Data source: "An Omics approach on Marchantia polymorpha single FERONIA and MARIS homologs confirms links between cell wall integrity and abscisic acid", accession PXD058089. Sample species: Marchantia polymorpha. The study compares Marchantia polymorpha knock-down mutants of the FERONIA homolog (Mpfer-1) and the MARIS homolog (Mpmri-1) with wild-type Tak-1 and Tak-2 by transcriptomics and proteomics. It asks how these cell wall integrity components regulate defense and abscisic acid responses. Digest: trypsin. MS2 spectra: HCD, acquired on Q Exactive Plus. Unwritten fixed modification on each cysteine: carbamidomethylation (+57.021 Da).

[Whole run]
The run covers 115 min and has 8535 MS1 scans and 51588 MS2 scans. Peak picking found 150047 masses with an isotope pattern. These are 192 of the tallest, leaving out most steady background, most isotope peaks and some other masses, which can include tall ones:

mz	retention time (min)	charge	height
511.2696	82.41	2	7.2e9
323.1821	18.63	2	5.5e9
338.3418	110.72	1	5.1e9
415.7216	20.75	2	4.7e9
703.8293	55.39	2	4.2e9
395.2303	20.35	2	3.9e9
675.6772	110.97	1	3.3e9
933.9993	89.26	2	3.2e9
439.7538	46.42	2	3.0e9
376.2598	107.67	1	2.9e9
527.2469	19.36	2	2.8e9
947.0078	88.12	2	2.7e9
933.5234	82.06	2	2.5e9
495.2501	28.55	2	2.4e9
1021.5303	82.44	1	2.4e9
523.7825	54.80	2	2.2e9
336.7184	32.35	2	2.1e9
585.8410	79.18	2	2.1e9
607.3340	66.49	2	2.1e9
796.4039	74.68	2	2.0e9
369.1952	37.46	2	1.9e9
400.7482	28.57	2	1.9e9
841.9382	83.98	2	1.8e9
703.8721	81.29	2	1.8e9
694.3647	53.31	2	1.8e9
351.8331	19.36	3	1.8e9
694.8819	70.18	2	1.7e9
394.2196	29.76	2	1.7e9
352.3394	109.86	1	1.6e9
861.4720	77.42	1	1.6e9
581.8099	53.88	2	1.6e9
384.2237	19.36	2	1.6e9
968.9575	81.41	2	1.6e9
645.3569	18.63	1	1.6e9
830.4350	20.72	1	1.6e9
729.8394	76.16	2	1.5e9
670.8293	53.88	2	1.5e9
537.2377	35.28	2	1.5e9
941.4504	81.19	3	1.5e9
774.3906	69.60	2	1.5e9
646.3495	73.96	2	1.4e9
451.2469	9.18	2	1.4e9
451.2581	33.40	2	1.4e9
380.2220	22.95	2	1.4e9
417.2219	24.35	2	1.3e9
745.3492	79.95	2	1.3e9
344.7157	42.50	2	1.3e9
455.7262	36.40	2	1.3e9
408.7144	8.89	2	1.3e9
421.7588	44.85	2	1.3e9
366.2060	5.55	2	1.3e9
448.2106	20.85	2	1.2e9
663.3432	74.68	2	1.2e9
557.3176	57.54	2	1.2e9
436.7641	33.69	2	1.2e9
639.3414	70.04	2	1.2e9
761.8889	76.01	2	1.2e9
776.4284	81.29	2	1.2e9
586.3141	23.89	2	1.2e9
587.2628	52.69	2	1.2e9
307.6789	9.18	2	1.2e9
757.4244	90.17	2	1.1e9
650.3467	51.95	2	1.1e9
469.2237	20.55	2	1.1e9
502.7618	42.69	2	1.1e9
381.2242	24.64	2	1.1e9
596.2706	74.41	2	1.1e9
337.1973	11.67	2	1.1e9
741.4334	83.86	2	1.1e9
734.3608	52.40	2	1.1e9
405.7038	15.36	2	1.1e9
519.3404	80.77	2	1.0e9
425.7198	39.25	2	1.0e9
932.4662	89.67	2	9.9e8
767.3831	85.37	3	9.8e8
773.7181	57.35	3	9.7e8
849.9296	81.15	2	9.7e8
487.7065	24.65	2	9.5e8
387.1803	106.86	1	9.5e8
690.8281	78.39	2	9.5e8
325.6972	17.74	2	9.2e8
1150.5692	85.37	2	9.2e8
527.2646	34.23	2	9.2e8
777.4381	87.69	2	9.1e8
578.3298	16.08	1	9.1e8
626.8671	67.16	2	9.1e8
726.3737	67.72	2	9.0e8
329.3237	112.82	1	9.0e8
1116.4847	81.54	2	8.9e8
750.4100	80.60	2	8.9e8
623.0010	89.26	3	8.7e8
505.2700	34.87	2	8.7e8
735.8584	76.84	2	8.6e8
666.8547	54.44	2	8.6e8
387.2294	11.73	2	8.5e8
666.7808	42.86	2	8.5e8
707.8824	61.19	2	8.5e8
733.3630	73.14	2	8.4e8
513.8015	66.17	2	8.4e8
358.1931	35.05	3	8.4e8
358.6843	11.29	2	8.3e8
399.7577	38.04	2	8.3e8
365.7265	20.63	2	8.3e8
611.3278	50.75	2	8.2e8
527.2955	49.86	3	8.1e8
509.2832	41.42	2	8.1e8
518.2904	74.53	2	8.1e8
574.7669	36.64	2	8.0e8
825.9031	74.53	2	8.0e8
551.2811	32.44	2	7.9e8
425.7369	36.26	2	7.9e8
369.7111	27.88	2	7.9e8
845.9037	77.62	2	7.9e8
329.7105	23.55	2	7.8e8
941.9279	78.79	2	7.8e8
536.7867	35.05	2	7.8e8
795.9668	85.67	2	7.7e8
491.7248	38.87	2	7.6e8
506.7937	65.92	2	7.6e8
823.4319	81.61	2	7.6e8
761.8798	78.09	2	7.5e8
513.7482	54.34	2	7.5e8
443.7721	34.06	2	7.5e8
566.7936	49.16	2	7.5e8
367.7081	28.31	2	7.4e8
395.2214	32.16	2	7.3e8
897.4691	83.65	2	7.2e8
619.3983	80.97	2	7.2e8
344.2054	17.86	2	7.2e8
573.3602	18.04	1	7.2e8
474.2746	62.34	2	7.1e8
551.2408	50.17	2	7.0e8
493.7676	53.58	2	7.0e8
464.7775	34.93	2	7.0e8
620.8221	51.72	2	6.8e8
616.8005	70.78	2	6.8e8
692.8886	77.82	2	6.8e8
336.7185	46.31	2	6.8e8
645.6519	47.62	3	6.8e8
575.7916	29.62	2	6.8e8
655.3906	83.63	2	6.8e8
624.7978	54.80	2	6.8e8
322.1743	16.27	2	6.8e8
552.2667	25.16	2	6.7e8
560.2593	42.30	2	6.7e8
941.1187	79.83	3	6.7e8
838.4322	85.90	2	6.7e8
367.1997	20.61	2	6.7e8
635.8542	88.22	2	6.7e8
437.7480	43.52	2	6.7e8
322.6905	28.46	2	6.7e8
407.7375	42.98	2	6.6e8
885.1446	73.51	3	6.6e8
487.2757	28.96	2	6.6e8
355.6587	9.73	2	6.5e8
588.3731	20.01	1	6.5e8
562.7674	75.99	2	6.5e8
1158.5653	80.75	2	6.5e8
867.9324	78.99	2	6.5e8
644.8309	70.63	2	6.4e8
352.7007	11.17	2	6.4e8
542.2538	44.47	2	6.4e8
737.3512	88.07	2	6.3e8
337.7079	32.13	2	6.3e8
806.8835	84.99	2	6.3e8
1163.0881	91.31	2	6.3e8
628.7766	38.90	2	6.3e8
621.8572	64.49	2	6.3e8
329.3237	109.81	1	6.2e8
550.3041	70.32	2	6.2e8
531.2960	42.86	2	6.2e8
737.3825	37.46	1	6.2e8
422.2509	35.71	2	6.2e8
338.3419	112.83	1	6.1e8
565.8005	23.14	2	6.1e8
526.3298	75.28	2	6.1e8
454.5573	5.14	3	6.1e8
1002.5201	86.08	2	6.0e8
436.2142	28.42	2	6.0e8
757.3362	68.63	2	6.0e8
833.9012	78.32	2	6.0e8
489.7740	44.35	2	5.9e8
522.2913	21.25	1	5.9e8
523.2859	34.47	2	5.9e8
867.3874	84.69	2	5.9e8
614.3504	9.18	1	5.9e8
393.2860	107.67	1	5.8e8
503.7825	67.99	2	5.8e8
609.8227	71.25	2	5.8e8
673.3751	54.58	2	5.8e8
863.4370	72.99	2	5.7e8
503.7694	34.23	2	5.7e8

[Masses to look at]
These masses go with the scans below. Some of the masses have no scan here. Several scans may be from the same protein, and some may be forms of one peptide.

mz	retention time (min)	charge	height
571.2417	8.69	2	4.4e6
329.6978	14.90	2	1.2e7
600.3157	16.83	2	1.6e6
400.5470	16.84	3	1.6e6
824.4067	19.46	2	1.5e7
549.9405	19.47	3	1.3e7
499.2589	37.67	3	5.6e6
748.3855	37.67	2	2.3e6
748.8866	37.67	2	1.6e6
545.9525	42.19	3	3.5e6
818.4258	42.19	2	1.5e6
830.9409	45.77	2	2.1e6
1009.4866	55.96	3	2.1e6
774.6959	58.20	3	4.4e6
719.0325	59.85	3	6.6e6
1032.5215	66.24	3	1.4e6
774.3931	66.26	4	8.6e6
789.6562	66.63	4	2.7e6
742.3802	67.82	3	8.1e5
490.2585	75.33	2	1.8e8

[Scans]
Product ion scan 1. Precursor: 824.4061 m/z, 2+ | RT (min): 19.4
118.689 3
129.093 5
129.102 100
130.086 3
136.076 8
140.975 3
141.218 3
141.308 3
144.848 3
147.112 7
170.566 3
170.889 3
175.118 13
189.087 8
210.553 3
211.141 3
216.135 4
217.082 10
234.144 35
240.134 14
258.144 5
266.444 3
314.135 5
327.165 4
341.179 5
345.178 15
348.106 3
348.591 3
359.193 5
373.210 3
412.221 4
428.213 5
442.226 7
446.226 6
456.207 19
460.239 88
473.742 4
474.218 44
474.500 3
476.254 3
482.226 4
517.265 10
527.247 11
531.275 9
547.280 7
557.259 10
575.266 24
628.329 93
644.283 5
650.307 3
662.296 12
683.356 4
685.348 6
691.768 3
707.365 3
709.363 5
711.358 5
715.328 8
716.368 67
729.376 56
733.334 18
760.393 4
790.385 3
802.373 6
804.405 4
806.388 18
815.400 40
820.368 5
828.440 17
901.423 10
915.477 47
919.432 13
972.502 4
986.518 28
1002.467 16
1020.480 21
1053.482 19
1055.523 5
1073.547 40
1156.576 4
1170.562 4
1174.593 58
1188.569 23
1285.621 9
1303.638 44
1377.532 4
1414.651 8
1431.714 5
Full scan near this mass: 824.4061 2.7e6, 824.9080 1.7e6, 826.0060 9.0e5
Rank 1: SEKETSASVTPAPESK (secure, 99%)
Source protein: C2H2-type domain-containing protein (AXG93_93s1050, A0A176WS62)
Interpreted peaks: [(129.102, "y1-H2O"), (628.329, "y6"), (460.239, "y4"), (716.368, "y14(2+)"), (1174.593, "y12"), (729.376, "y7"), (915.477, "y9"), (1303.638, "y13"), (474.218, "b4"), (1073.547, "y11"), (815.400, "p-H2O(2+)"), (234.144, "y2"), (986.518, "y10"), (575.266, "b5"), (1188.569, "b12"), (1020.480, "b10"), (456.207, "b4-H2O"), (733.334, "b7"), (828.440, "y8"), (1002.467, "b10-H2O"), (345.178, "b3"), (240.134, "int(EK-H2O)"), (919.432, "b9"), (662.296, "b6"), (557.259, "b5-H2O"), (217.082, "b2"), (901.423, "b9-H2O"), (1285.621, "b13"), (531.275, "y5"), (715.328, "b7-H2O"), (1414.651, "b14"), (189.087, "a2"), (442.226, "y4-H2O"), (147.112, "y1"), (446.226, "a4"), (711.358, "y7-H2O"), (314.135, "int(PES)"), (644.283, "b6-H2O"), (359.193, "int(KET)"), (820.368, "b8"), (1431.714, "y14"), (341.179, "int(KET-H2O)"), (258.144, "int(EK)"), (1055.523, "y11-H2O"), (327.165, "b3-H2O"), (1170.562, "b12-H2O"), (482.226, "int(PAPES)"), (216.135, "y2-H2O"), (1156.576, "y12-H2O"), (707.365, "y14-H2O(2+)"), (130.086, "y1-NH3")]

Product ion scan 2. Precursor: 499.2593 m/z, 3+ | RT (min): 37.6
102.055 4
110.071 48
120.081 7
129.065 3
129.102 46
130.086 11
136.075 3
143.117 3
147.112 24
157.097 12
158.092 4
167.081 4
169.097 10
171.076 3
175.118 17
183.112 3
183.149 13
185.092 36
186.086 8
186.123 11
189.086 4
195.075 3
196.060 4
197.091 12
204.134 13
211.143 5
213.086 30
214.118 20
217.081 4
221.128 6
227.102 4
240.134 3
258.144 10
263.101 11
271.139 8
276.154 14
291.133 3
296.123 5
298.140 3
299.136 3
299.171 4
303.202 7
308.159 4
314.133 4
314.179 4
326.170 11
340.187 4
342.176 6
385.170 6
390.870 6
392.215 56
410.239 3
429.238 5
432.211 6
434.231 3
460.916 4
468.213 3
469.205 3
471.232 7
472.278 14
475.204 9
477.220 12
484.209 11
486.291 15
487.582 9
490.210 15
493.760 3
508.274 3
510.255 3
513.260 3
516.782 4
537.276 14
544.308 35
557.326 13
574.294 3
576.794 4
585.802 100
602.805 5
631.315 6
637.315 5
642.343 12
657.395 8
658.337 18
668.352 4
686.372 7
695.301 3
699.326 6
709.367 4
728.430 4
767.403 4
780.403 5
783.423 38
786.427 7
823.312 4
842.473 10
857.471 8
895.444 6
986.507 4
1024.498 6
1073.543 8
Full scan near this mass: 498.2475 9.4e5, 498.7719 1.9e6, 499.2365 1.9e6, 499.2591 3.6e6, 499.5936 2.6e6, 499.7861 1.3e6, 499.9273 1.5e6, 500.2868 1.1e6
Rank 1: DPLPSEAKGEPVEK (secure, 99%)
Source protein: C2H2-type domain-containing protein (AXG93_93s1050, A0A176WS62)
Interpreted peaks: [(585.802, "y11(2+)"), (129.102, "y1-H2O"), (185.092, "a2"), (213.086, "b2"), (147.112, "y1"), (658.337, "y6"), (472.278, "y4"), (537.276, "y10(2+)"), (276.154, "y2"), (642.343, "y12(2+)"), (130.086, "y1-NH3"), (326.170, "b3"), (258.144, "y2-H2O"), (857.471, "y8"), (1073.543, "y10"), (786.427, "y7"), (1024.498, "b10"), (390.870, "y11(3+)"), (385.170, "int(PSEA)"), (895.444, "b9"), (296.123, "int(PSE-H2O)"), (429.238, "y8(2+)"), (314.133, "int(PSE)"), (460.916, "y13(3+)"), (308.159, "b3-H2O"), (102.055, "immonium E"), (576.794, "y11-H2O(2+)"), (986.507, "y9"), (195.075, "b2-H2O"), (510.255, "b5"), (493.760, "y9(2+)")]

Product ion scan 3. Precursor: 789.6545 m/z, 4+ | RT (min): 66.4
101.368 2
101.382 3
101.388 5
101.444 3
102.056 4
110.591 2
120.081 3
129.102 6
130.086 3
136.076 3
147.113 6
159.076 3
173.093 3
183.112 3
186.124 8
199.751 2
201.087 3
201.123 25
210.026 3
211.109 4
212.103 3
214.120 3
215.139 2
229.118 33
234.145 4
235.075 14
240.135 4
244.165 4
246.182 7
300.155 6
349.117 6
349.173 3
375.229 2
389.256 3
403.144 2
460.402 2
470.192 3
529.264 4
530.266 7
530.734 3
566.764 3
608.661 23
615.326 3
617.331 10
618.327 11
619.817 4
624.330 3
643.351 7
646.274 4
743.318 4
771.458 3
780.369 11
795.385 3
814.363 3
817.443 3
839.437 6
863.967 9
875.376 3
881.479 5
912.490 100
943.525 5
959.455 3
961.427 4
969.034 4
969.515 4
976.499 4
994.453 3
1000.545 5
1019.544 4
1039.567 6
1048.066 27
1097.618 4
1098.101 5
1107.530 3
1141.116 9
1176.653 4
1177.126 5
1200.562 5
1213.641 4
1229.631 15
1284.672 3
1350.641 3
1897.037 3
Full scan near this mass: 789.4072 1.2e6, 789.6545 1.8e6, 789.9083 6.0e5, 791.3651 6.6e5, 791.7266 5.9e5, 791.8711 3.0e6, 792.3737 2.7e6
Rank 1: VEASAEDTASVGTIPPVSKDEKPTEAAVEVK selected as M+1 (secure, 99%)
Source protein: C2H2-type domain-containing protein (AXG93_93s1050, A0A176WS62)
Interpreted peaks: [(912.490, "y17(2+)"), (229.118, "b2"), (1048.066, "y20(2+)"), (201.123, "a2"), (608.661, "y17(3+)"), (863.967, "y16(2+)"), (1141.116, "y22(2+)"), (246.182, "y2"), (1039.567, "y20-NH3(2+)"), (300.155, "b3"), (129.102, "y1-H2O"), (147.113, "y1"), (943.525, "y9"), (211.109, "b2-H2O"), (1019.544, "y19(2+)"), (969.034, "y18(2+)"), (102.056, "immonium E"), (961.427, "b10"), (1176.653, "y23(2+)"), (1097.618, "y21(2+)"), (1284.672, "y25(2+)"), (130.086, "y1-NH3"), (173.093, "int(TA)"), (201.087, "int(EA)"), (159.076, "int(AS)"), (375.229, "y3"), (403.144, "int(SAED)"), (215.139, "int(TI)")]

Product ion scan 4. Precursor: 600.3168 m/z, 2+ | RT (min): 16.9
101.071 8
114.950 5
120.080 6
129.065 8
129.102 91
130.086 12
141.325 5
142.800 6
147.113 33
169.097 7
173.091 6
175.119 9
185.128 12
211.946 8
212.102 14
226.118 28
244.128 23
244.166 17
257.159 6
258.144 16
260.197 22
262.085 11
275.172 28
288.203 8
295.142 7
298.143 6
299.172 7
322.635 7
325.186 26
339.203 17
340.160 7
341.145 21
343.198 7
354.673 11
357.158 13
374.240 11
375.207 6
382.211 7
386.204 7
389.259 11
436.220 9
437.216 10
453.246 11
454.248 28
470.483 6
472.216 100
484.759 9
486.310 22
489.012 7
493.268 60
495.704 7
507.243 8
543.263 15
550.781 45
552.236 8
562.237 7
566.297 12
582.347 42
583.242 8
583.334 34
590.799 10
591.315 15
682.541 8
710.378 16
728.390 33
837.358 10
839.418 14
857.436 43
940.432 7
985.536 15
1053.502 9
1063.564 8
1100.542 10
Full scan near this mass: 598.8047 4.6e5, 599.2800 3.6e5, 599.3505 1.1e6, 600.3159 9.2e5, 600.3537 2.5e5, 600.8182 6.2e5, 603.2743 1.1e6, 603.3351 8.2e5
Rank 1: VDKEEPQNLK (secure, 99%)
Source protein: C2H2-type domain-containing protein (AXG93_93s1050, A0A176WS62)
Interpreted peaks: [(129.102, "y1-H2O"), (493.268, "y8(2+)"), (550.781, "y9(2+)"), (857.436, "y7"), (728.390, "y6"), (147.113, "y1"), (325.186, "b3-H2O"), (260.197, "y2"), (710.378, "y6-H2O"), (985.536, "y8"), (591.315, "p-H2O(2+)"), (839.418, "y7-H2O"), (130.086, "y1-NH3"), (374.240, "y3"), (453.246, "int(PQNL)"), (1100.542, "y9"), (484.759, "y8-NH3(2+)"), (101.071, "immonium Q"), (340.160, "int(PQN)"), (940.432, "b8"), (343.198, "b3")]

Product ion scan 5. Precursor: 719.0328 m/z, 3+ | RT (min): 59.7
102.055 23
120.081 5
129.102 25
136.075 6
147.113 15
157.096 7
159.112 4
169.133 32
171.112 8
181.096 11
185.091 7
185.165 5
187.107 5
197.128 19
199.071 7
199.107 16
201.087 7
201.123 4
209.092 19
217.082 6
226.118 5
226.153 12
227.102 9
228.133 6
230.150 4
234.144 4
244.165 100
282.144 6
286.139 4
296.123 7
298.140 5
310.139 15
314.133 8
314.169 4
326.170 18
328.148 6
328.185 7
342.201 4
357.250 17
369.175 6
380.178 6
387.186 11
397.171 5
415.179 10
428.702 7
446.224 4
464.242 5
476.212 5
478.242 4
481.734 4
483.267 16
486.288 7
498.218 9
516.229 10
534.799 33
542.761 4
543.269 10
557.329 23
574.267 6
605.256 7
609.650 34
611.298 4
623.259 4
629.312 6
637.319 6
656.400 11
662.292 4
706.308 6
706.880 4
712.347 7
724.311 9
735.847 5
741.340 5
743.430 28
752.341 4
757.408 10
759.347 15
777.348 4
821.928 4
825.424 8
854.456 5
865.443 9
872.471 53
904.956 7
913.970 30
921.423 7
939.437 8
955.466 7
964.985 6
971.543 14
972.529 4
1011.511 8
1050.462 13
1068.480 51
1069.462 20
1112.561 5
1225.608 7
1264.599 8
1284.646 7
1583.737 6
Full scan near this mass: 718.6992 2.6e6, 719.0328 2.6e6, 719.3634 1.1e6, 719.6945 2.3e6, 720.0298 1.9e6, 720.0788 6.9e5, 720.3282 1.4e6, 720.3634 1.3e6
Rank 1: EPTPSETKSEPVESVAEIPK selected as M+1 (secure, 99%)
Source protein: C2H2-type domain-containing protein (AXG93_93s1050, A0A176WS62)
Interpreted peaks: [(244.165, "y2"), (872.471, "y8"), (1068.480, "b10-H2O"), (609.650, "y17(3+)"), (534.799, "y10(2+)"), (169.133, "int(PV-CO)"), (913.970, "y17(2+)"), (743.430, "y7"), (129.102, "y1-H2O"), (557.329, "y5"), (102.055, "a1"), (1069.462, "b10-NH3"), (197.128, "int(PV)"), (209.092, "b2-H2O"), (326.170, "int(EPV)"), (357.250, "y3"), (199.107, "a2"), (310.139, "b3-H2O"), (147.113, "y1"), (971.543, "y9"), (226.153, "y2-H2O"), (656.400, "y6"), (387.186, "int(ESVA)"), (415.179, "int(TPSE)"), (757.408, "y14(2+)"), (865.443, "y16(2+)"), (227.102, "b2"), (724.311, "b7-H2O"), (939.437, "b9-H2O"), (171.112, "int(VA)"), (314.133, "int(PSE)"), (1264.599, "b12-H2O"), (201.087, "int(AE)"), (486.288, "y4"), (157.096, "int(PS-CO)"), (296.123, "int(PSE-H2O)"), (199.071, "int(SE-H2O)"), (185.091, "int(PS)"), (217.082, "int(SE)"), (328.148, "b3"), (854.456, "y8-H2O"), (741.340, "b14-NH3(2+)"), (187.107, "int(SV)"), (821.928, "y15(2+)"), (446.224, "int(SETK)"), (706.880, "y13(2+)"), (230.150, "int(TK)"), (314.169, "int(AEI)"), (623.259, "b6-H2O"), (159.112, "int(SV-CO)"), (286.139, "int(TPS)")]

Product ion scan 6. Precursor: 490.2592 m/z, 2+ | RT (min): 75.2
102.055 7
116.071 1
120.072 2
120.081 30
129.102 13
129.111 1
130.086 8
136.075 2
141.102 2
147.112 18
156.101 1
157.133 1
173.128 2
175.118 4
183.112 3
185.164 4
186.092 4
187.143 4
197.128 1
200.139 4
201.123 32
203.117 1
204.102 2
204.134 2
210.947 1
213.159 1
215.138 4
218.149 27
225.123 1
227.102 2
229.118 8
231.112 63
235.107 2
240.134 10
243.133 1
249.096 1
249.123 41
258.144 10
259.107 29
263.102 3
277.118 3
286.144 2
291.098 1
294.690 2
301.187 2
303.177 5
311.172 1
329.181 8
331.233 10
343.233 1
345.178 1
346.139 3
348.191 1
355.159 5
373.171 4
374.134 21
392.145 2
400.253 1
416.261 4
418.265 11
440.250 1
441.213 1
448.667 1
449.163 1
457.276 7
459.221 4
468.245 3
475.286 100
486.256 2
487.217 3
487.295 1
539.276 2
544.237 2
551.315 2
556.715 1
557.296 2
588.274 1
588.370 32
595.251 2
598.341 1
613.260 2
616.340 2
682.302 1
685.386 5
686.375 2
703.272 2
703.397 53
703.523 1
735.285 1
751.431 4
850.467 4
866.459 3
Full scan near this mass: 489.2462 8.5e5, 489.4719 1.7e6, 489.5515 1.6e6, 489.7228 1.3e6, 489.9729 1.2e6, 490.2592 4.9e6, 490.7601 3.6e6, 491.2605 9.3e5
Rank 1: EFDLGSLAK (uncertain, 50%) / EFDIGSLAK (uncertain, 50%)
Source protein: C2H2-type domain-containing protein (AXG93_93s1050, A0A176WS62)
Interpreted peaks for the leading candidate: [(475.286, "y5"), (703.397, "y7"), (249.123, "a2"), (201.123, "y2-NH3"), (588.370, "y6"), (120.081, "immonium F"), (259.107, "b2-H2O"), (218.149, "y2"), (374.134, "b3-H2O"), (147.112, "y1"), (129.102, "y1-H2O"), (418.265, "y4"), (258.144, "int(LGS)"), (331.233, "y3"), (240.134, "int(LGS-H2O)"), (130.086, "y1-NH3"), (329.181, "int(GSLA)"), (229.118, "int(DL)"), (102.055, "a1"), (457.276, "y5-H2O"), (685.386, "y7-H2O"), (200.139, "y2-H2O"), (373.171, "int(DLGS)"), (850.467, "y8"), (487.217, "b4-H2O"), (263.102, "int(FD)"), (277.118, "b2"), (544.237, "b5-H2O"), (235.107, "int(FD-CO)"), (392.145, "b3"), (294.690, "y6(2+)"), (686.375, "y7-NH3"), (400.253, "y4-H2O")]

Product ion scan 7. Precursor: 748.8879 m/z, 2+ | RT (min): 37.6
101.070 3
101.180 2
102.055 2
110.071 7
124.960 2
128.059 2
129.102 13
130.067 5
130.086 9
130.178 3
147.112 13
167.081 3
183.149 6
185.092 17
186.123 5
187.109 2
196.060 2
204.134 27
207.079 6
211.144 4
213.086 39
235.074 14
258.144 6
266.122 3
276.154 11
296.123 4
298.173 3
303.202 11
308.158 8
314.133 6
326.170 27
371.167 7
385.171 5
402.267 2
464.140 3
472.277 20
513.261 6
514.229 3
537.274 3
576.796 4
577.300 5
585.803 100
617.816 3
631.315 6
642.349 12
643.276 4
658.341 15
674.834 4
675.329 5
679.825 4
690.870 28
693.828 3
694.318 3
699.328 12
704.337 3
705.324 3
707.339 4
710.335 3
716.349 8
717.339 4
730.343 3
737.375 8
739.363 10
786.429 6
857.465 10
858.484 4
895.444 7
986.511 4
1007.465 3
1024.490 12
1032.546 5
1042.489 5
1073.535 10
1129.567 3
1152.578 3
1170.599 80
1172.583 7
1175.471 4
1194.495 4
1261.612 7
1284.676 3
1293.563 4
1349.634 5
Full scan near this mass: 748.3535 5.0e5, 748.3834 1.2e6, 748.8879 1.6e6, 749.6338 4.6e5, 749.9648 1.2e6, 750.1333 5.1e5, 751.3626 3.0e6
Rank 1: DPLPSEAKGEPVEK selected as M+1 (secure, 99%)
Source protein: C2H2-type domain-containing protein (AXG93_93s1050, A0A176WS62)
Interpreted peaks: [(585.803, "y11(2+)"), (1170.599, "y11"), (213.086, "b2"), (690.870, "y13(2+)"), (326.170, "b3"), (472.277, "y4"), (185.092, "a2"), (658.341, "y6"), (147.112, "y1"), (129.102, "y1-H2O"), (642.349, "y12(2+)"), (1024.490, "b10"), (276.154, "y2"), (1073.535, "y10"), (857.465, "y8"), (130.086, "y1-NH3"), (308.158, "b3-H2O"), (895.444, "b9"), (258.144, "y2-H2O"), (786.429, "y7"), (183.149, "int(PL-CO)"), (314.133, "int(PSE)"), (513.261, "int(PSEAK)"), (186.123, "int(KG)"), (385.171, "int(PSEA)"), (577.300, "y11-H2O(2+) M+1"), (1349.634, "b13"), (675.329, "b13(2+)"), (986.511, "y9"), (296.123, "int(PSE-H2O)"), (211.144, "int(PL)"), (576.796, "y11-H2O(2+)"), (1152.578, "y11-H2O"), (537.274, "y10(2+)"), (1007.465, "b10-NH3"), (710.335, "b7"), (298.173, "a3"), (102.055, "immonium E")]

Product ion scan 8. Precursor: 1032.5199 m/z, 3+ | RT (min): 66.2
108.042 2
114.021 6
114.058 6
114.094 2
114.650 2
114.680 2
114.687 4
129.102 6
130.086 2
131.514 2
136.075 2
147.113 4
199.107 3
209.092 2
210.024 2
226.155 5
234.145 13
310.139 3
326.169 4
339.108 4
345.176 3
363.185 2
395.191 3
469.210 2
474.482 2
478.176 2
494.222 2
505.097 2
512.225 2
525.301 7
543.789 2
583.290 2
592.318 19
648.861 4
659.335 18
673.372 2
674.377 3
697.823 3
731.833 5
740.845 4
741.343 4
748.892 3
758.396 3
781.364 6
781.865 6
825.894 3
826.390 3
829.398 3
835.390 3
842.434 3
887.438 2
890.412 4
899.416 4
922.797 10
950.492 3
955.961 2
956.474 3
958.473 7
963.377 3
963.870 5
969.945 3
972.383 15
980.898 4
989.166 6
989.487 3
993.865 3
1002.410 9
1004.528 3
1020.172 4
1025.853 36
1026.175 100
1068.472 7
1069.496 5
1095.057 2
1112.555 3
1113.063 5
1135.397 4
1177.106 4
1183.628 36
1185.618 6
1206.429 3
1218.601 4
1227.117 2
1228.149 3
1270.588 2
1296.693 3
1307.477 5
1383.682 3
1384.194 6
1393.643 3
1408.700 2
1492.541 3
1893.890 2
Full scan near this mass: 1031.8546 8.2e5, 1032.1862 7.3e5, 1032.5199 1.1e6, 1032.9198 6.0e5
Rank 1: EPTPSETKSEPVESVAEIPKAEVPAQESK selected as M+2 (secure, 99%)
Source protein: C2H2-type domain-containing protein (AXG93_93s1050, A0A176WS62)
Interpreted peaks: [(1026.175, "p-NH3(3+)"), (1025.853, "p-H2O(3+)"), (1183.628, "y11"), (592.318, "y11(2+)"), (659.335, "y6"), (234.145, "y2"), (922.797, "y26(3+)"), (1068.472, "b10-H2O"), (958.473, "y9"), (525.301, "int(PKAEV)"), (1384.194, "y26(2+) M+1"), (129.102, "y1-H2O"), (226.155, "int(PK)"), (1113.063, "y21(2+) M+1"), (326.169, "int(EPV)"), (648.861, "y12(2+)"), (741.343, "b14-NH3(2+)"), (899.416, "b17(2+)"), (147.113, "y1"), (740.845, "b14-H2O(2+)"), (1218.601, "y23-NH3(2+)"), (890.412, "b17-H2O(2+)"), (1296.693, "y12"), (345.176, "y3-H2O"), (826.390, "b16-NH3(2+)"), (1383.682, "y26(2+)"), (1393.643, "b13-H2O"), (748.892, "y14(2+)"), (825.894, "b16-H2O(2+)"), (758.396, "y7"), (1112.555, "y21(2+)"), (697.823, "b13-NH3(2+)"), (1004.528, "y19(2+)"), (310.139, "b3-H2O"), (199.107, "a2"), (1227.117, "y23(2+)"), (1893.890, "b18-NH3"), (887.438, "y8"), (1095.057, "b21-H2O(2+)"), (1408.700, "y13-NH3"), (955.961, "b18(2+)"), (543.789, "y10(2+)"), (363.185, "y3"), (494.222, "b5-H2O"), (512.225, "b5"), (130.086, "y1-NH3"), (209.092, "b2-H2O")]

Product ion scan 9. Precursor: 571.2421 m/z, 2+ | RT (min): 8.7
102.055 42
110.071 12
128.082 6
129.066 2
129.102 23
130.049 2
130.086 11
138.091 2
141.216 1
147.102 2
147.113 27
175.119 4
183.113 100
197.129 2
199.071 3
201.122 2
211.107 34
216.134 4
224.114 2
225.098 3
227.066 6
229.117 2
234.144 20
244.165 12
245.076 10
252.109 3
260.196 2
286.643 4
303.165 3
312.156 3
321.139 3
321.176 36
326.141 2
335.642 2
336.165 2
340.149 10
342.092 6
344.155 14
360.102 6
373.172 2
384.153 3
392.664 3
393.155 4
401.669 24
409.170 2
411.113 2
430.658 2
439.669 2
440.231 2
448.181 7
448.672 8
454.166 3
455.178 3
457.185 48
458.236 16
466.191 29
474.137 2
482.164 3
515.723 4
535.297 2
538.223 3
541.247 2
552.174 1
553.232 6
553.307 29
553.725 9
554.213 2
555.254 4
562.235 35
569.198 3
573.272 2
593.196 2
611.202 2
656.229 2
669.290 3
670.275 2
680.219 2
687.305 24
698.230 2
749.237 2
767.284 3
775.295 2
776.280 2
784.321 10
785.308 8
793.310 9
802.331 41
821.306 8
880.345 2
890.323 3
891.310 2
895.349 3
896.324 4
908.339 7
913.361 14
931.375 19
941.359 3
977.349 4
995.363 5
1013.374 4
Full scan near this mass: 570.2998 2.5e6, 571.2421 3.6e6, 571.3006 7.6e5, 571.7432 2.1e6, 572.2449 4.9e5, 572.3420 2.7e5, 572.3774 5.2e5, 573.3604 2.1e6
Rank 1: (-17.03)-QVEDDNHSSK (secure, 99%)
Source protein: C2H2-type domain-containing protein (AXG93_93s1050, A0A176WS62)
Interpreted peaks: [(183.113, "a2"), (457.185, "y8-H2O(2+)"), (102.055, "immonium E"), (802.331, "y7"), (321.176, "y3"), (562.235, "p-H2O(2+)"), (211.107, "b2"), (466.191, "y8(2+)"), (147.113, "y1"), (401.669, "y7(2+)"), (687.305, "y6"), (129.102, "y1-H2O"), (234.144, "y2"), (931.375, "y8"), (458.236, "y4"), (913.361, "y8-H2O"), (344.155, "y6(2+)"), (110.071, "immonium H"), (130.086, "y1-NH3"), (340.149, "b3"), (245.076, "int(ED)"), (784.321, "y7-H2O"), (793.310, "a7"), (785.308, "y7-NH3"), (821.306, "b7"), (908.339, "b8"), (360.102, "int(EDD)"), (227.066, "int(ED-H2O)"), (342.092, "int(EDD-H2O)"), (995.363, "b9"), (555.254, "y5-NH3"), (216.134, "y2-H2O"), (977.349, "b9-H2O"), (393.155, "y7-NH3(2+)"), (286.643, "y5(2+)"), (515.723, "y9(2+)"), (669.290, "y6-H2O"), (482.164, "int(DDNH)"), (392.664, "y7-H2O(2+)"), (252.109, "int(NH)"), (303.165, "y3-H2O"), (455.178, "b4"), (454.166, "int(DNHS)"), (225.098, "int(HS)"), (312.156, "a3"), (890.323, "b8-H2O"), (229.117, "int(VE)"), (670.275, "y6-NH3"), (201.122, "int(VE-CO)"), (335.642, "y6-NH3(2+)"), (224.114, "int(NH-CO)"), (880.345, "a8"), (891.310, "b8-NH3")]

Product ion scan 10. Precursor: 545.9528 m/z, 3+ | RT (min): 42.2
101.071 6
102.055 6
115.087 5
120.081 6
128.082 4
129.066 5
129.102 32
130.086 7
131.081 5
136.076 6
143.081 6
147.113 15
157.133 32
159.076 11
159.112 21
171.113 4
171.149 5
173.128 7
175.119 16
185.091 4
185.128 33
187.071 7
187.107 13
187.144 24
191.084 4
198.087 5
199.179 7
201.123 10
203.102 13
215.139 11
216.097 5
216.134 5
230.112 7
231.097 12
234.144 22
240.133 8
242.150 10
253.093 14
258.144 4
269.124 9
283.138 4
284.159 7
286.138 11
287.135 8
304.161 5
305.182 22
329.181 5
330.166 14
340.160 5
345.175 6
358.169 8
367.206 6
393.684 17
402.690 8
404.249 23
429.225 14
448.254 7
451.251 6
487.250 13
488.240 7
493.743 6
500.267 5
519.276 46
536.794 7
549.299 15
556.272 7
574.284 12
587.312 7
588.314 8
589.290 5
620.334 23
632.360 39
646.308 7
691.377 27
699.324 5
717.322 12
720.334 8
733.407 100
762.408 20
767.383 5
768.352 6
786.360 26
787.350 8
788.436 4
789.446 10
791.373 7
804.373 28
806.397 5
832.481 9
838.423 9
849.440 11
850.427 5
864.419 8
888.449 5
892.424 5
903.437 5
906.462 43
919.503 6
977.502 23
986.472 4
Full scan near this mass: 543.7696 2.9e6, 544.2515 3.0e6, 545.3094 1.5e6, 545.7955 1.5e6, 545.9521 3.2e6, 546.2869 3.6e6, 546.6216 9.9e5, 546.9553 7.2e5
Rank 1: TEKETGASVTLDVASK (secure, 99%)
Source protein: C2H2-type domain-containing protein (AXG93_93s1050, A0A176WS62)
Interpreted peaks: [(733.407, "y7"), (519.276, "y5"), (632.360, "y6"), (129.102, "y1-H2O"), (804.373, "b8"), (786.360, "b8-H2O"), (404.249, "y4"), (234.144, "y2"), (305.182, "y3"), (393.684, "b8-H2O(2+)"), (147.113, "y1"), (330.166, "int(TLD)"), (203.102, "a2"), (231.097, "b2"), (286.138, "b5-H2O(2+)"), (832.481, "y8"), (787.350, "b8-NH3"), (402.690, "b8(2+)"), (240.133, "int(ASV-H2O)"), (488.240, "b4"), (646.308, "b6"), (130.086, "y1-NH3"), (230.112, "int(TGA)"), (102.055, "immonium E"), (919.503, "y9"), (493.743, "b10-H2O(2+)"), (367.206, "y7(2+)"), (451.251, "y9-H2O(2+)"), (699.324, "b7-H2O"), (216.097, "int(GAS)"), (216.134, "y2-H2O"), (198.087, "int(GAS-H2O)"), (903.437, "b9"), (258.144, "int(ASV)"), (986.472, "b10-H2O")]

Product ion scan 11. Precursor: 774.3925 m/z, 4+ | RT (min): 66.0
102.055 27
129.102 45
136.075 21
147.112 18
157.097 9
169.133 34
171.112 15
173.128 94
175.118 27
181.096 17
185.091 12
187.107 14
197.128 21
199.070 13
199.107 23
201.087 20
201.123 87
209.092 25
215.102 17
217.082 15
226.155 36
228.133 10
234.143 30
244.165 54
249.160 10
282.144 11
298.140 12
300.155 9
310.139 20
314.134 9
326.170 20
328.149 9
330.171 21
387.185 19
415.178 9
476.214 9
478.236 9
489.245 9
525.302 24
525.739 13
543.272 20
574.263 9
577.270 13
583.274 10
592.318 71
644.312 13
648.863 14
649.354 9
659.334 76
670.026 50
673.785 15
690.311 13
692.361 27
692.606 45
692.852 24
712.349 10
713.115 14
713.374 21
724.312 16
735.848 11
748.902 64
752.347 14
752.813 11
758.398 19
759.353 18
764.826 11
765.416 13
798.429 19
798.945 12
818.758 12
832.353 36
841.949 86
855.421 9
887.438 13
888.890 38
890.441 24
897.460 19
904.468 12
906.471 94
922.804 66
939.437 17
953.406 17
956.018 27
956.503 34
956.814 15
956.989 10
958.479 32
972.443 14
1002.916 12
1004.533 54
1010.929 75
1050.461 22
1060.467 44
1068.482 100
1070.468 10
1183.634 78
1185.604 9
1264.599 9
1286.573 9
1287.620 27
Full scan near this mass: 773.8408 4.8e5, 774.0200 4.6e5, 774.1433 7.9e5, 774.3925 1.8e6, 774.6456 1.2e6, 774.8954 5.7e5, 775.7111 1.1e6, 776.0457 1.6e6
Rank 1: EPTPSETKSEPVESVAEIPKAEVPAQESK selected as M+1 (secure, 99%)
Source protein: C2H2-type domain-containing protein (AXG93_93s1050, A0A176WS62)
Interpreted peaks: [(1068.482, "b10-H2O"), (906.471, "y17(2+)"), (841.949, "y16(2+)"), (1183.634, "y11"), (659.334, "y6"), (592.318, "y11(2+)"), (922.804, "y26(3+)"), (748.902, "y14(2+)"), (1004.533, "y19(2+)"), (670.026, "y19(3+)"), (129.102, "y1-H2O"), (226.155, "int(PK)"), (169.133, "int(PV-CO)"), (956.503, "y27(3+)"), (958.479, "y9"), (234.143, "y2"), (956.018, "y18(2+)"), (102.055, "a1"), (209.092, "b2-H2O"), (890.441, "y25(3+)"), (525.302, "int(PKAEV)"), (199.107, "a2"), (197.128, "int(PV)"), (330.171, "y6(2+)"), (713.374, "y13(2+)"), (201.087, "int(AE)"), (326.170, "int(EPV)"), (543.272, "int(PSETK)"), (310.139, "b3-H2O"), (387.185, "int(ESVA)"), (798.429, "y15(2+)"), (897.460, "y17-H2O(2+)"), (758.398, "y7"), (147.112, "y1"), (939.437, "b9-H2O"), (724.312, "b7-H2O"), (217.082, "int(SE)"), (171.112, "int(VA)"), (187.107, "int(SV)"), (648.863, "y12(2+)"), (199.070, "int(SE-H2O)"), (887.438, "y8"), (185.091, "int(PS)"), (583.274, "b11-H2O(2+)"), (1264.599, "b12-H2O"), (157.097, "int(PS-CO)"), (415.178, "int(TPSE)"), (300.155, "a3"), (314.134, "int(PSE)"), (328.149, "b3")]

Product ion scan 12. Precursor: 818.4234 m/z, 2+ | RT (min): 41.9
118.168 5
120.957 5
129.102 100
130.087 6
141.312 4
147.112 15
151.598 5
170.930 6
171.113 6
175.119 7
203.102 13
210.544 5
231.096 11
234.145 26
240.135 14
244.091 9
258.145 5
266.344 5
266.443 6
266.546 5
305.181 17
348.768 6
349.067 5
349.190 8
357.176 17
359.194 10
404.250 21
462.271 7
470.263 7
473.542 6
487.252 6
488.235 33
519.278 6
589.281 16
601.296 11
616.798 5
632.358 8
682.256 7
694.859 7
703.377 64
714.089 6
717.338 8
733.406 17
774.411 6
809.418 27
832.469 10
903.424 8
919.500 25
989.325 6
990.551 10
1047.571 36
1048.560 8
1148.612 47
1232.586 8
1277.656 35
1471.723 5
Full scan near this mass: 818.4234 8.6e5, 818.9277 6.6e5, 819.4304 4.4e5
Same neutral mass as scan 10, at another charge and at about the same time. Recurring here: that scan's y2, y3, y4, y5, y6, y7, y8 and y9.
Rank 1: TEKETGASVTLDVASK (secure, 99%)
Source protein: C2H2-type domain-containing protein (AXG93_93s1050, A0A176WS62)
Interpreted peaks: [(129.102, "y1-H2O"), (703.377, "y14(2+)"), (1148.612, "y12"), (1047.571, "y11"), (1277.656, "y13"), (488.235, "b4"), (809.418, "p-H2O(2+)"), (234.145, "y2"), (919.500, "y9"), (404.250, "y4"), (305.181, "y3"), (733.406, "y7"), (589.281, "b5"), (147.112, "y1"), (240.135, "int(EK-H2O)"), (203.102, "a2"), (231.096, "b2"), (990.551, "y10"), (832.469, "y8"), (359.194, "b3"), (717.338, "b7"), (1232.586, "b12"), (903.424, "b9"), (632.358, "y6"), (694.859, "y14-NH3(2+)"), (171.113, "int(VA)"), (519.278, "y5"), (130.087, "y1-NH3"), (1471.723, "b15-H2O"), (258.145, "int(EK)"), (616.798, "b12(2+)")]

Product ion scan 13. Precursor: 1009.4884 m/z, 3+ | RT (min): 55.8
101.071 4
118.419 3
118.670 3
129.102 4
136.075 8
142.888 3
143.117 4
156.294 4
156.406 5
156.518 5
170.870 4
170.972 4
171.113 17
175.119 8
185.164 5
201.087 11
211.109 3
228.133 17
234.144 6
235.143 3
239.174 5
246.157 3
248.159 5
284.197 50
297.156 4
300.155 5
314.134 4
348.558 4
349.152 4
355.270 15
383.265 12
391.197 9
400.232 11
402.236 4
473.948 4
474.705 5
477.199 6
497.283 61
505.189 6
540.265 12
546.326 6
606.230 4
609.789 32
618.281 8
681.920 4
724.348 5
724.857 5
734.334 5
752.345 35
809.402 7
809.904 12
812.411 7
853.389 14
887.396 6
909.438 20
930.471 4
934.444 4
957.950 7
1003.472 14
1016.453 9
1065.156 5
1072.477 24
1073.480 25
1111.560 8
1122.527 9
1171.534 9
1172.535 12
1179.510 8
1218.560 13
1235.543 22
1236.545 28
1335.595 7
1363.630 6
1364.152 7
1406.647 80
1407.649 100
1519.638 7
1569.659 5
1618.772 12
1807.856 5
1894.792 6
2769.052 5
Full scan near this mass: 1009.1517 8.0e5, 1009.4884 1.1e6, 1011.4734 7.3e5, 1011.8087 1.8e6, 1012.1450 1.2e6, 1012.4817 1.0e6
Rank 1: EAVPSEAKGEIPAQVGEDPKAEACAQESK selected as M+1 (favoured, 70%)
Source protein: C2H2-type domain-containing protein (AXG93_93s1050, A0A176WS62), if the peptide is right
Interpreted peaks: [(609.789, "y11(2+)"), (909.438, "y17(2+)"), (1003.472, "p-NH3(3+)"), (1218.560, "y11"), (201.087, "b2"), (1111.560, "b11"), (957.950, "y18(2+)"), (812.411, "b8"), (1363.630, "y26(2+)"), (234.144, "y2"), (300.155, "b3"), (1807.856, "b18"), (129.102, "y1-H2O"), (101.071, "immonium Q")]

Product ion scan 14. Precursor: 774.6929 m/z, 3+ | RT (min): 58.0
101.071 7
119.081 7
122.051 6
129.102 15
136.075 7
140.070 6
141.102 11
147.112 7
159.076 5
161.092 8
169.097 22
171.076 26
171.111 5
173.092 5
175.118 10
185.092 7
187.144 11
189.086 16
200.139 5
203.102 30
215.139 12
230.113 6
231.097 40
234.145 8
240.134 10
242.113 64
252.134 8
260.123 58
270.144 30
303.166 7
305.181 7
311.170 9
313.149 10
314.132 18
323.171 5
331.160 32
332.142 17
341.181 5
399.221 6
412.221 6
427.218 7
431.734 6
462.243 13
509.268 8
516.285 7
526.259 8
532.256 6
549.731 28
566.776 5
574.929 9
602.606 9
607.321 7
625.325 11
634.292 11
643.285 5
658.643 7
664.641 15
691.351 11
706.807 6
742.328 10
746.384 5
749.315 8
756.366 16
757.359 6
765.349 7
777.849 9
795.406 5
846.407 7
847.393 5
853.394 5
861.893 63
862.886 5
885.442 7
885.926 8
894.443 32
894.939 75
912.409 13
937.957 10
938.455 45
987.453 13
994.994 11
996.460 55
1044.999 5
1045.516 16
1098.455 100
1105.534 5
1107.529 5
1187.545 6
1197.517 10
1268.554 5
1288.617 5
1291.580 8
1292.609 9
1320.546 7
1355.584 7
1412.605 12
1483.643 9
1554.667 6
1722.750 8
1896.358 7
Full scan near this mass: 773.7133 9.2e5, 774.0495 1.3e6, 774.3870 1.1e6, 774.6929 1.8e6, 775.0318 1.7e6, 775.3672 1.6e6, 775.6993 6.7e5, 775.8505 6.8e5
Rank 1: TSAAPATPAAAGSAVPHDDGDTWR (secure, 99%)
Source protein: a variant or close relative of C2H2-type domain-containing protein (AXG93_93s1050, A0A176WS62)
Interpreted peaks: [(1098.455, "y9"), (242.113, "b3-H2O"), (861.893, "y17(2+)"), (260.123, "b3"), (996.460, "y20(2+)"), (331.160, "b4"), (270.144, "int(PAT)"), (549.731, "y9(2+)"), (171.076, "b2-H2O"), (169.097, "int(AP)"), (189.086, "b2"), (462.243, "y3"), (912.409, "y18(2+)"), (987.453, "y20-H2O(2+)"), (1412.605, "y13"), (634.292, "y5"), (141.102, "int(AP-CO)"), (175.118, "y1"), (240.134, "int(AAP)"), (313.149, "b4-H2O"), (742.328, "y14(2+)"), (1197.517, "y10"), (311.170, "int(AAPA)"), (777.849, "y15(2+)"), (1483.643, "y14"), (252.134, "int(PAT-H2O)"), (161.092, "a2"), (749.315, "y6"), (1722.750, "y17"), (509.268, "int(PATPAA)"), (303.166, "a4"), (1355.584, "y12"), (1554.667, "y15"), (706.807, "y13(2+)"), (230.113, "int(SAA)"), (159.076, "int(SA)"), (853.394, "y17-NH3(2+)"), (173.092, "int(AT)"), (341.181, "int(APAT)"), (1268.554, "y11"), (171.111, "int(AV)"), (1107.529, "b14-H2O")]

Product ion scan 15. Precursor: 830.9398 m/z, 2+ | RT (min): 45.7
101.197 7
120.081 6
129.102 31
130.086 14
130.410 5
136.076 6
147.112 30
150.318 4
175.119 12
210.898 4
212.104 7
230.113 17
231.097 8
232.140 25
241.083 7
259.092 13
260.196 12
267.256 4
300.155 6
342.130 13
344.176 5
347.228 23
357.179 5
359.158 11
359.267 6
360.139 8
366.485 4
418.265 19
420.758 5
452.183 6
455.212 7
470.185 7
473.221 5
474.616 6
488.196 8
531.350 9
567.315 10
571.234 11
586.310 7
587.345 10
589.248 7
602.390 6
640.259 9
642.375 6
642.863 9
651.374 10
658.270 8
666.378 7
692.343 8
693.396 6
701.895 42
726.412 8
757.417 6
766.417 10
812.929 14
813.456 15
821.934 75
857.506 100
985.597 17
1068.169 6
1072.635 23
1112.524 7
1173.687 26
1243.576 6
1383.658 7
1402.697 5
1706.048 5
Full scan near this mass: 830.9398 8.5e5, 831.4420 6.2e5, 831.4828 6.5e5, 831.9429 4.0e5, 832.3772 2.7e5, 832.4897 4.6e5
Rank 1: EETQTSKPSAALASLK (secure, 99%)
Source protein: C2H2-type domain-containing protein (AXG93_93s1050, A0A176WS62)
Interpreted peaks: [(857.506, "y9"), (821.934, "p-H2O(2+)"), (701.895, "y14(2+)"), (129.102, "y1-H2O"), (147.112, "y1"), (1173.687, "y12"), (1072.635, "y11"), (347.228, "y3"), (418.265, "y4"), (985.597, "y10"), (230.113, "int(TQ)"), (130.086, "y1-NH3"), (259.092, "b2"), (342.130, "b3-H2O"), (260.196, "y2"), (571.234, "b5-H2O"), (359.158, "int(ETQ)"), (766.417, "y15(2+)"), (587.345, "y12(2+)"), (651.374, "y13(2+)"), (642.863, "y13-NH3(2+)"), (531.350, "y5"), (360.139, "b3"), (231.097, "a2"), (488.196, "b4"), (692.343, "b14-H2O(2+)"), (658.270, "b6-H2O"), (212.104, "int(TQ-H2O)"), (470.185, "b4-H2O"), (1383.658, "b14-H2O"), (589.248, "b5"), (1112.524, "b11-H2O"), (241.083, "b2-H2O"), (757.417, "y15-H2O(2+)"), (602.390, "y6"), (642.375, "y13-H2O(2+)")]

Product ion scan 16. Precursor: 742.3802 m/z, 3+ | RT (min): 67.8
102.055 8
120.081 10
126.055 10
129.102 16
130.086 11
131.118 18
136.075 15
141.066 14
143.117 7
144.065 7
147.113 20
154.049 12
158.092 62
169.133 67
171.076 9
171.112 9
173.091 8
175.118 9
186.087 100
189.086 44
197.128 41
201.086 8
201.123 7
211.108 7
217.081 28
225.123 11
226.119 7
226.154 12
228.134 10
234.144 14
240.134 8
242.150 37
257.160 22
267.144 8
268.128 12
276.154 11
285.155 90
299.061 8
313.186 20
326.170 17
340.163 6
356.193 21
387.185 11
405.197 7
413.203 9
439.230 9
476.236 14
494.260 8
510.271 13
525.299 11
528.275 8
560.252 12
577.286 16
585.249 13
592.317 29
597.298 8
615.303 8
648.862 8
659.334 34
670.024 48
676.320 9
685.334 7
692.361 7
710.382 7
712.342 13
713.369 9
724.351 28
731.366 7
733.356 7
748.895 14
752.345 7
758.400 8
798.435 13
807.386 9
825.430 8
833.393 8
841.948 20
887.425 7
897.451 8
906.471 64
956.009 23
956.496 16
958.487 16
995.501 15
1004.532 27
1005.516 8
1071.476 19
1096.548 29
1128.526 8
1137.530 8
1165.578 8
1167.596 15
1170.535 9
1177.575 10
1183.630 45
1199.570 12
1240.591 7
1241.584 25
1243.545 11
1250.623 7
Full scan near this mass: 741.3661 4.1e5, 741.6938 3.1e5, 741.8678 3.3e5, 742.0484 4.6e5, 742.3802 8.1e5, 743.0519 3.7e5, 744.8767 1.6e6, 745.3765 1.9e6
Rank 1: SEPVESVAEIPKAEVPAQESK selected as M+1 (probable, 90%)
Source protein: C2H2-type domain-containing protein (AXG93_93s1050, A0A176WS62)
Interpreted peaks: [(906.471, "y17(2+)"), (670.024, "y19(3+)"), (1183.630, "y11"), (189.086, "a2"), (659.334, "y6"), (592.317, "y11(2+)"), (217.081, "b2"), (1004.532, "y19(2+)"), (956.009, "y18(2+)"), (841.948, "y16(2+)"), (147.113, "y1"), (326.170, "int(EPV)"), (958.487, "y9"), (129.102, "y1-H2O"), (748.895, "y14(2+)"), (234.144, "y2"), (798.435, "y15(2+)"), (130.086, "y1-NH3"), (387.185, "int(ESVA)"), (525.299, "int(PKAEV)"), (413.203, "b4"), (648.862, "y12(2+)"), (173.091, "y3-H2O(2+)"), (758.400, "y7"), (102.055, "immonium E")]

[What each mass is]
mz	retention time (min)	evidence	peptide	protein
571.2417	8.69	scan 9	(-17.03)-QVEDDNHSSK	C2H2-type domain-containing protein (A0A176WS62)
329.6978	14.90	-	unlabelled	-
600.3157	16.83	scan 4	VDKEEPQNLK	C2H2-type domain-containing protein (A0A176WS62)
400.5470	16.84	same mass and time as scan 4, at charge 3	VDKEEPQNLK	C2H2-type domain-containing protein (A0A176WS62)
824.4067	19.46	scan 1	SEKETSASVTPAPESK	C2H2-type domain-containing protein (A0A176WS62)
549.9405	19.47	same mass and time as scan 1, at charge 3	SEKETSASVTPAPESK	C2H2-type domain-containing protein (A0A176WS62)
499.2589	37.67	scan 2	DPLPSEAKGEPVEK	C2H2-type domain-containing protein (A0A176WS62)
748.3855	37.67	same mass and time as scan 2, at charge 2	DPLPSEAKGEPVEK	C2H2-type domain-containing protein (A0A176WS62)
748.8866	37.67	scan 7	DPLPSEAKGEPVEK selected as M+1	C2H2-type domain-containing protein (A0A176WS62)
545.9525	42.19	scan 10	TEKETGASVTLDVASK	C2H2-type domain-containing protein (A0A176WS62)
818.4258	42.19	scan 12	TEKETGASVTLDVASK	C2H2-type domain-containing protein (A0A176WS62)
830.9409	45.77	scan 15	EETQTSKPSAALASLK	C2H2-type domain-containing protein (A0A176WS62)
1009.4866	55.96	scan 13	EAVPSEAKGEIPAQVGEDPKAEACAQESK selected as M+1 (uncertain)	C2H2-type domain-containing protein (A0A176WS62), if the peptide is right
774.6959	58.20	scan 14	TSAAPATPAAAGSAVPHDDGDTWR	a variant or close relative of C2H2-type domain-containing protein (A0A176WS62)
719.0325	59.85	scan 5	EPTPSETKSEPVESVAEIPK selected as M+1	C2H2-type domain-containing protein (A0A176WS62)
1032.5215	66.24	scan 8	EPTPSETKSEPVESVAEIPKAEVPAQESK selected as M+2	C2H2-type domain-containing protein (A0A176WS62)
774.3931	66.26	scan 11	EPTPSETKSEPVESVAEIPKAEVPAQESK selected as M+1	C2H2-type domain-containing protein (A0A176WS62)
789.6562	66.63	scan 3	VEASAEDTASVGTIPPVSKDEKPTEAAVEVK selected as M+1	C2H2-type domain-containing protein (A0A176WS62)
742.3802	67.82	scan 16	SEPVESVAEIPKAEVPAQESK selected as M+1	C2H2-type domain-containing protein (A0A176WS62)
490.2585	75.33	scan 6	EFDLGSLAK (I or L uncertain)	C2H2-type domain-containing protein (A0A176WS62)

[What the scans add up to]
- Scans 1, 2, 3, 4, 5, 6, 7, 8, 9, 10, 11, 12, 14, 15 and 16: 12 peptides of C2H2-type domain-containing protein (AXG93_93s1050, A0A176WS62) or of its close relatives. Scan 13 may belong here too.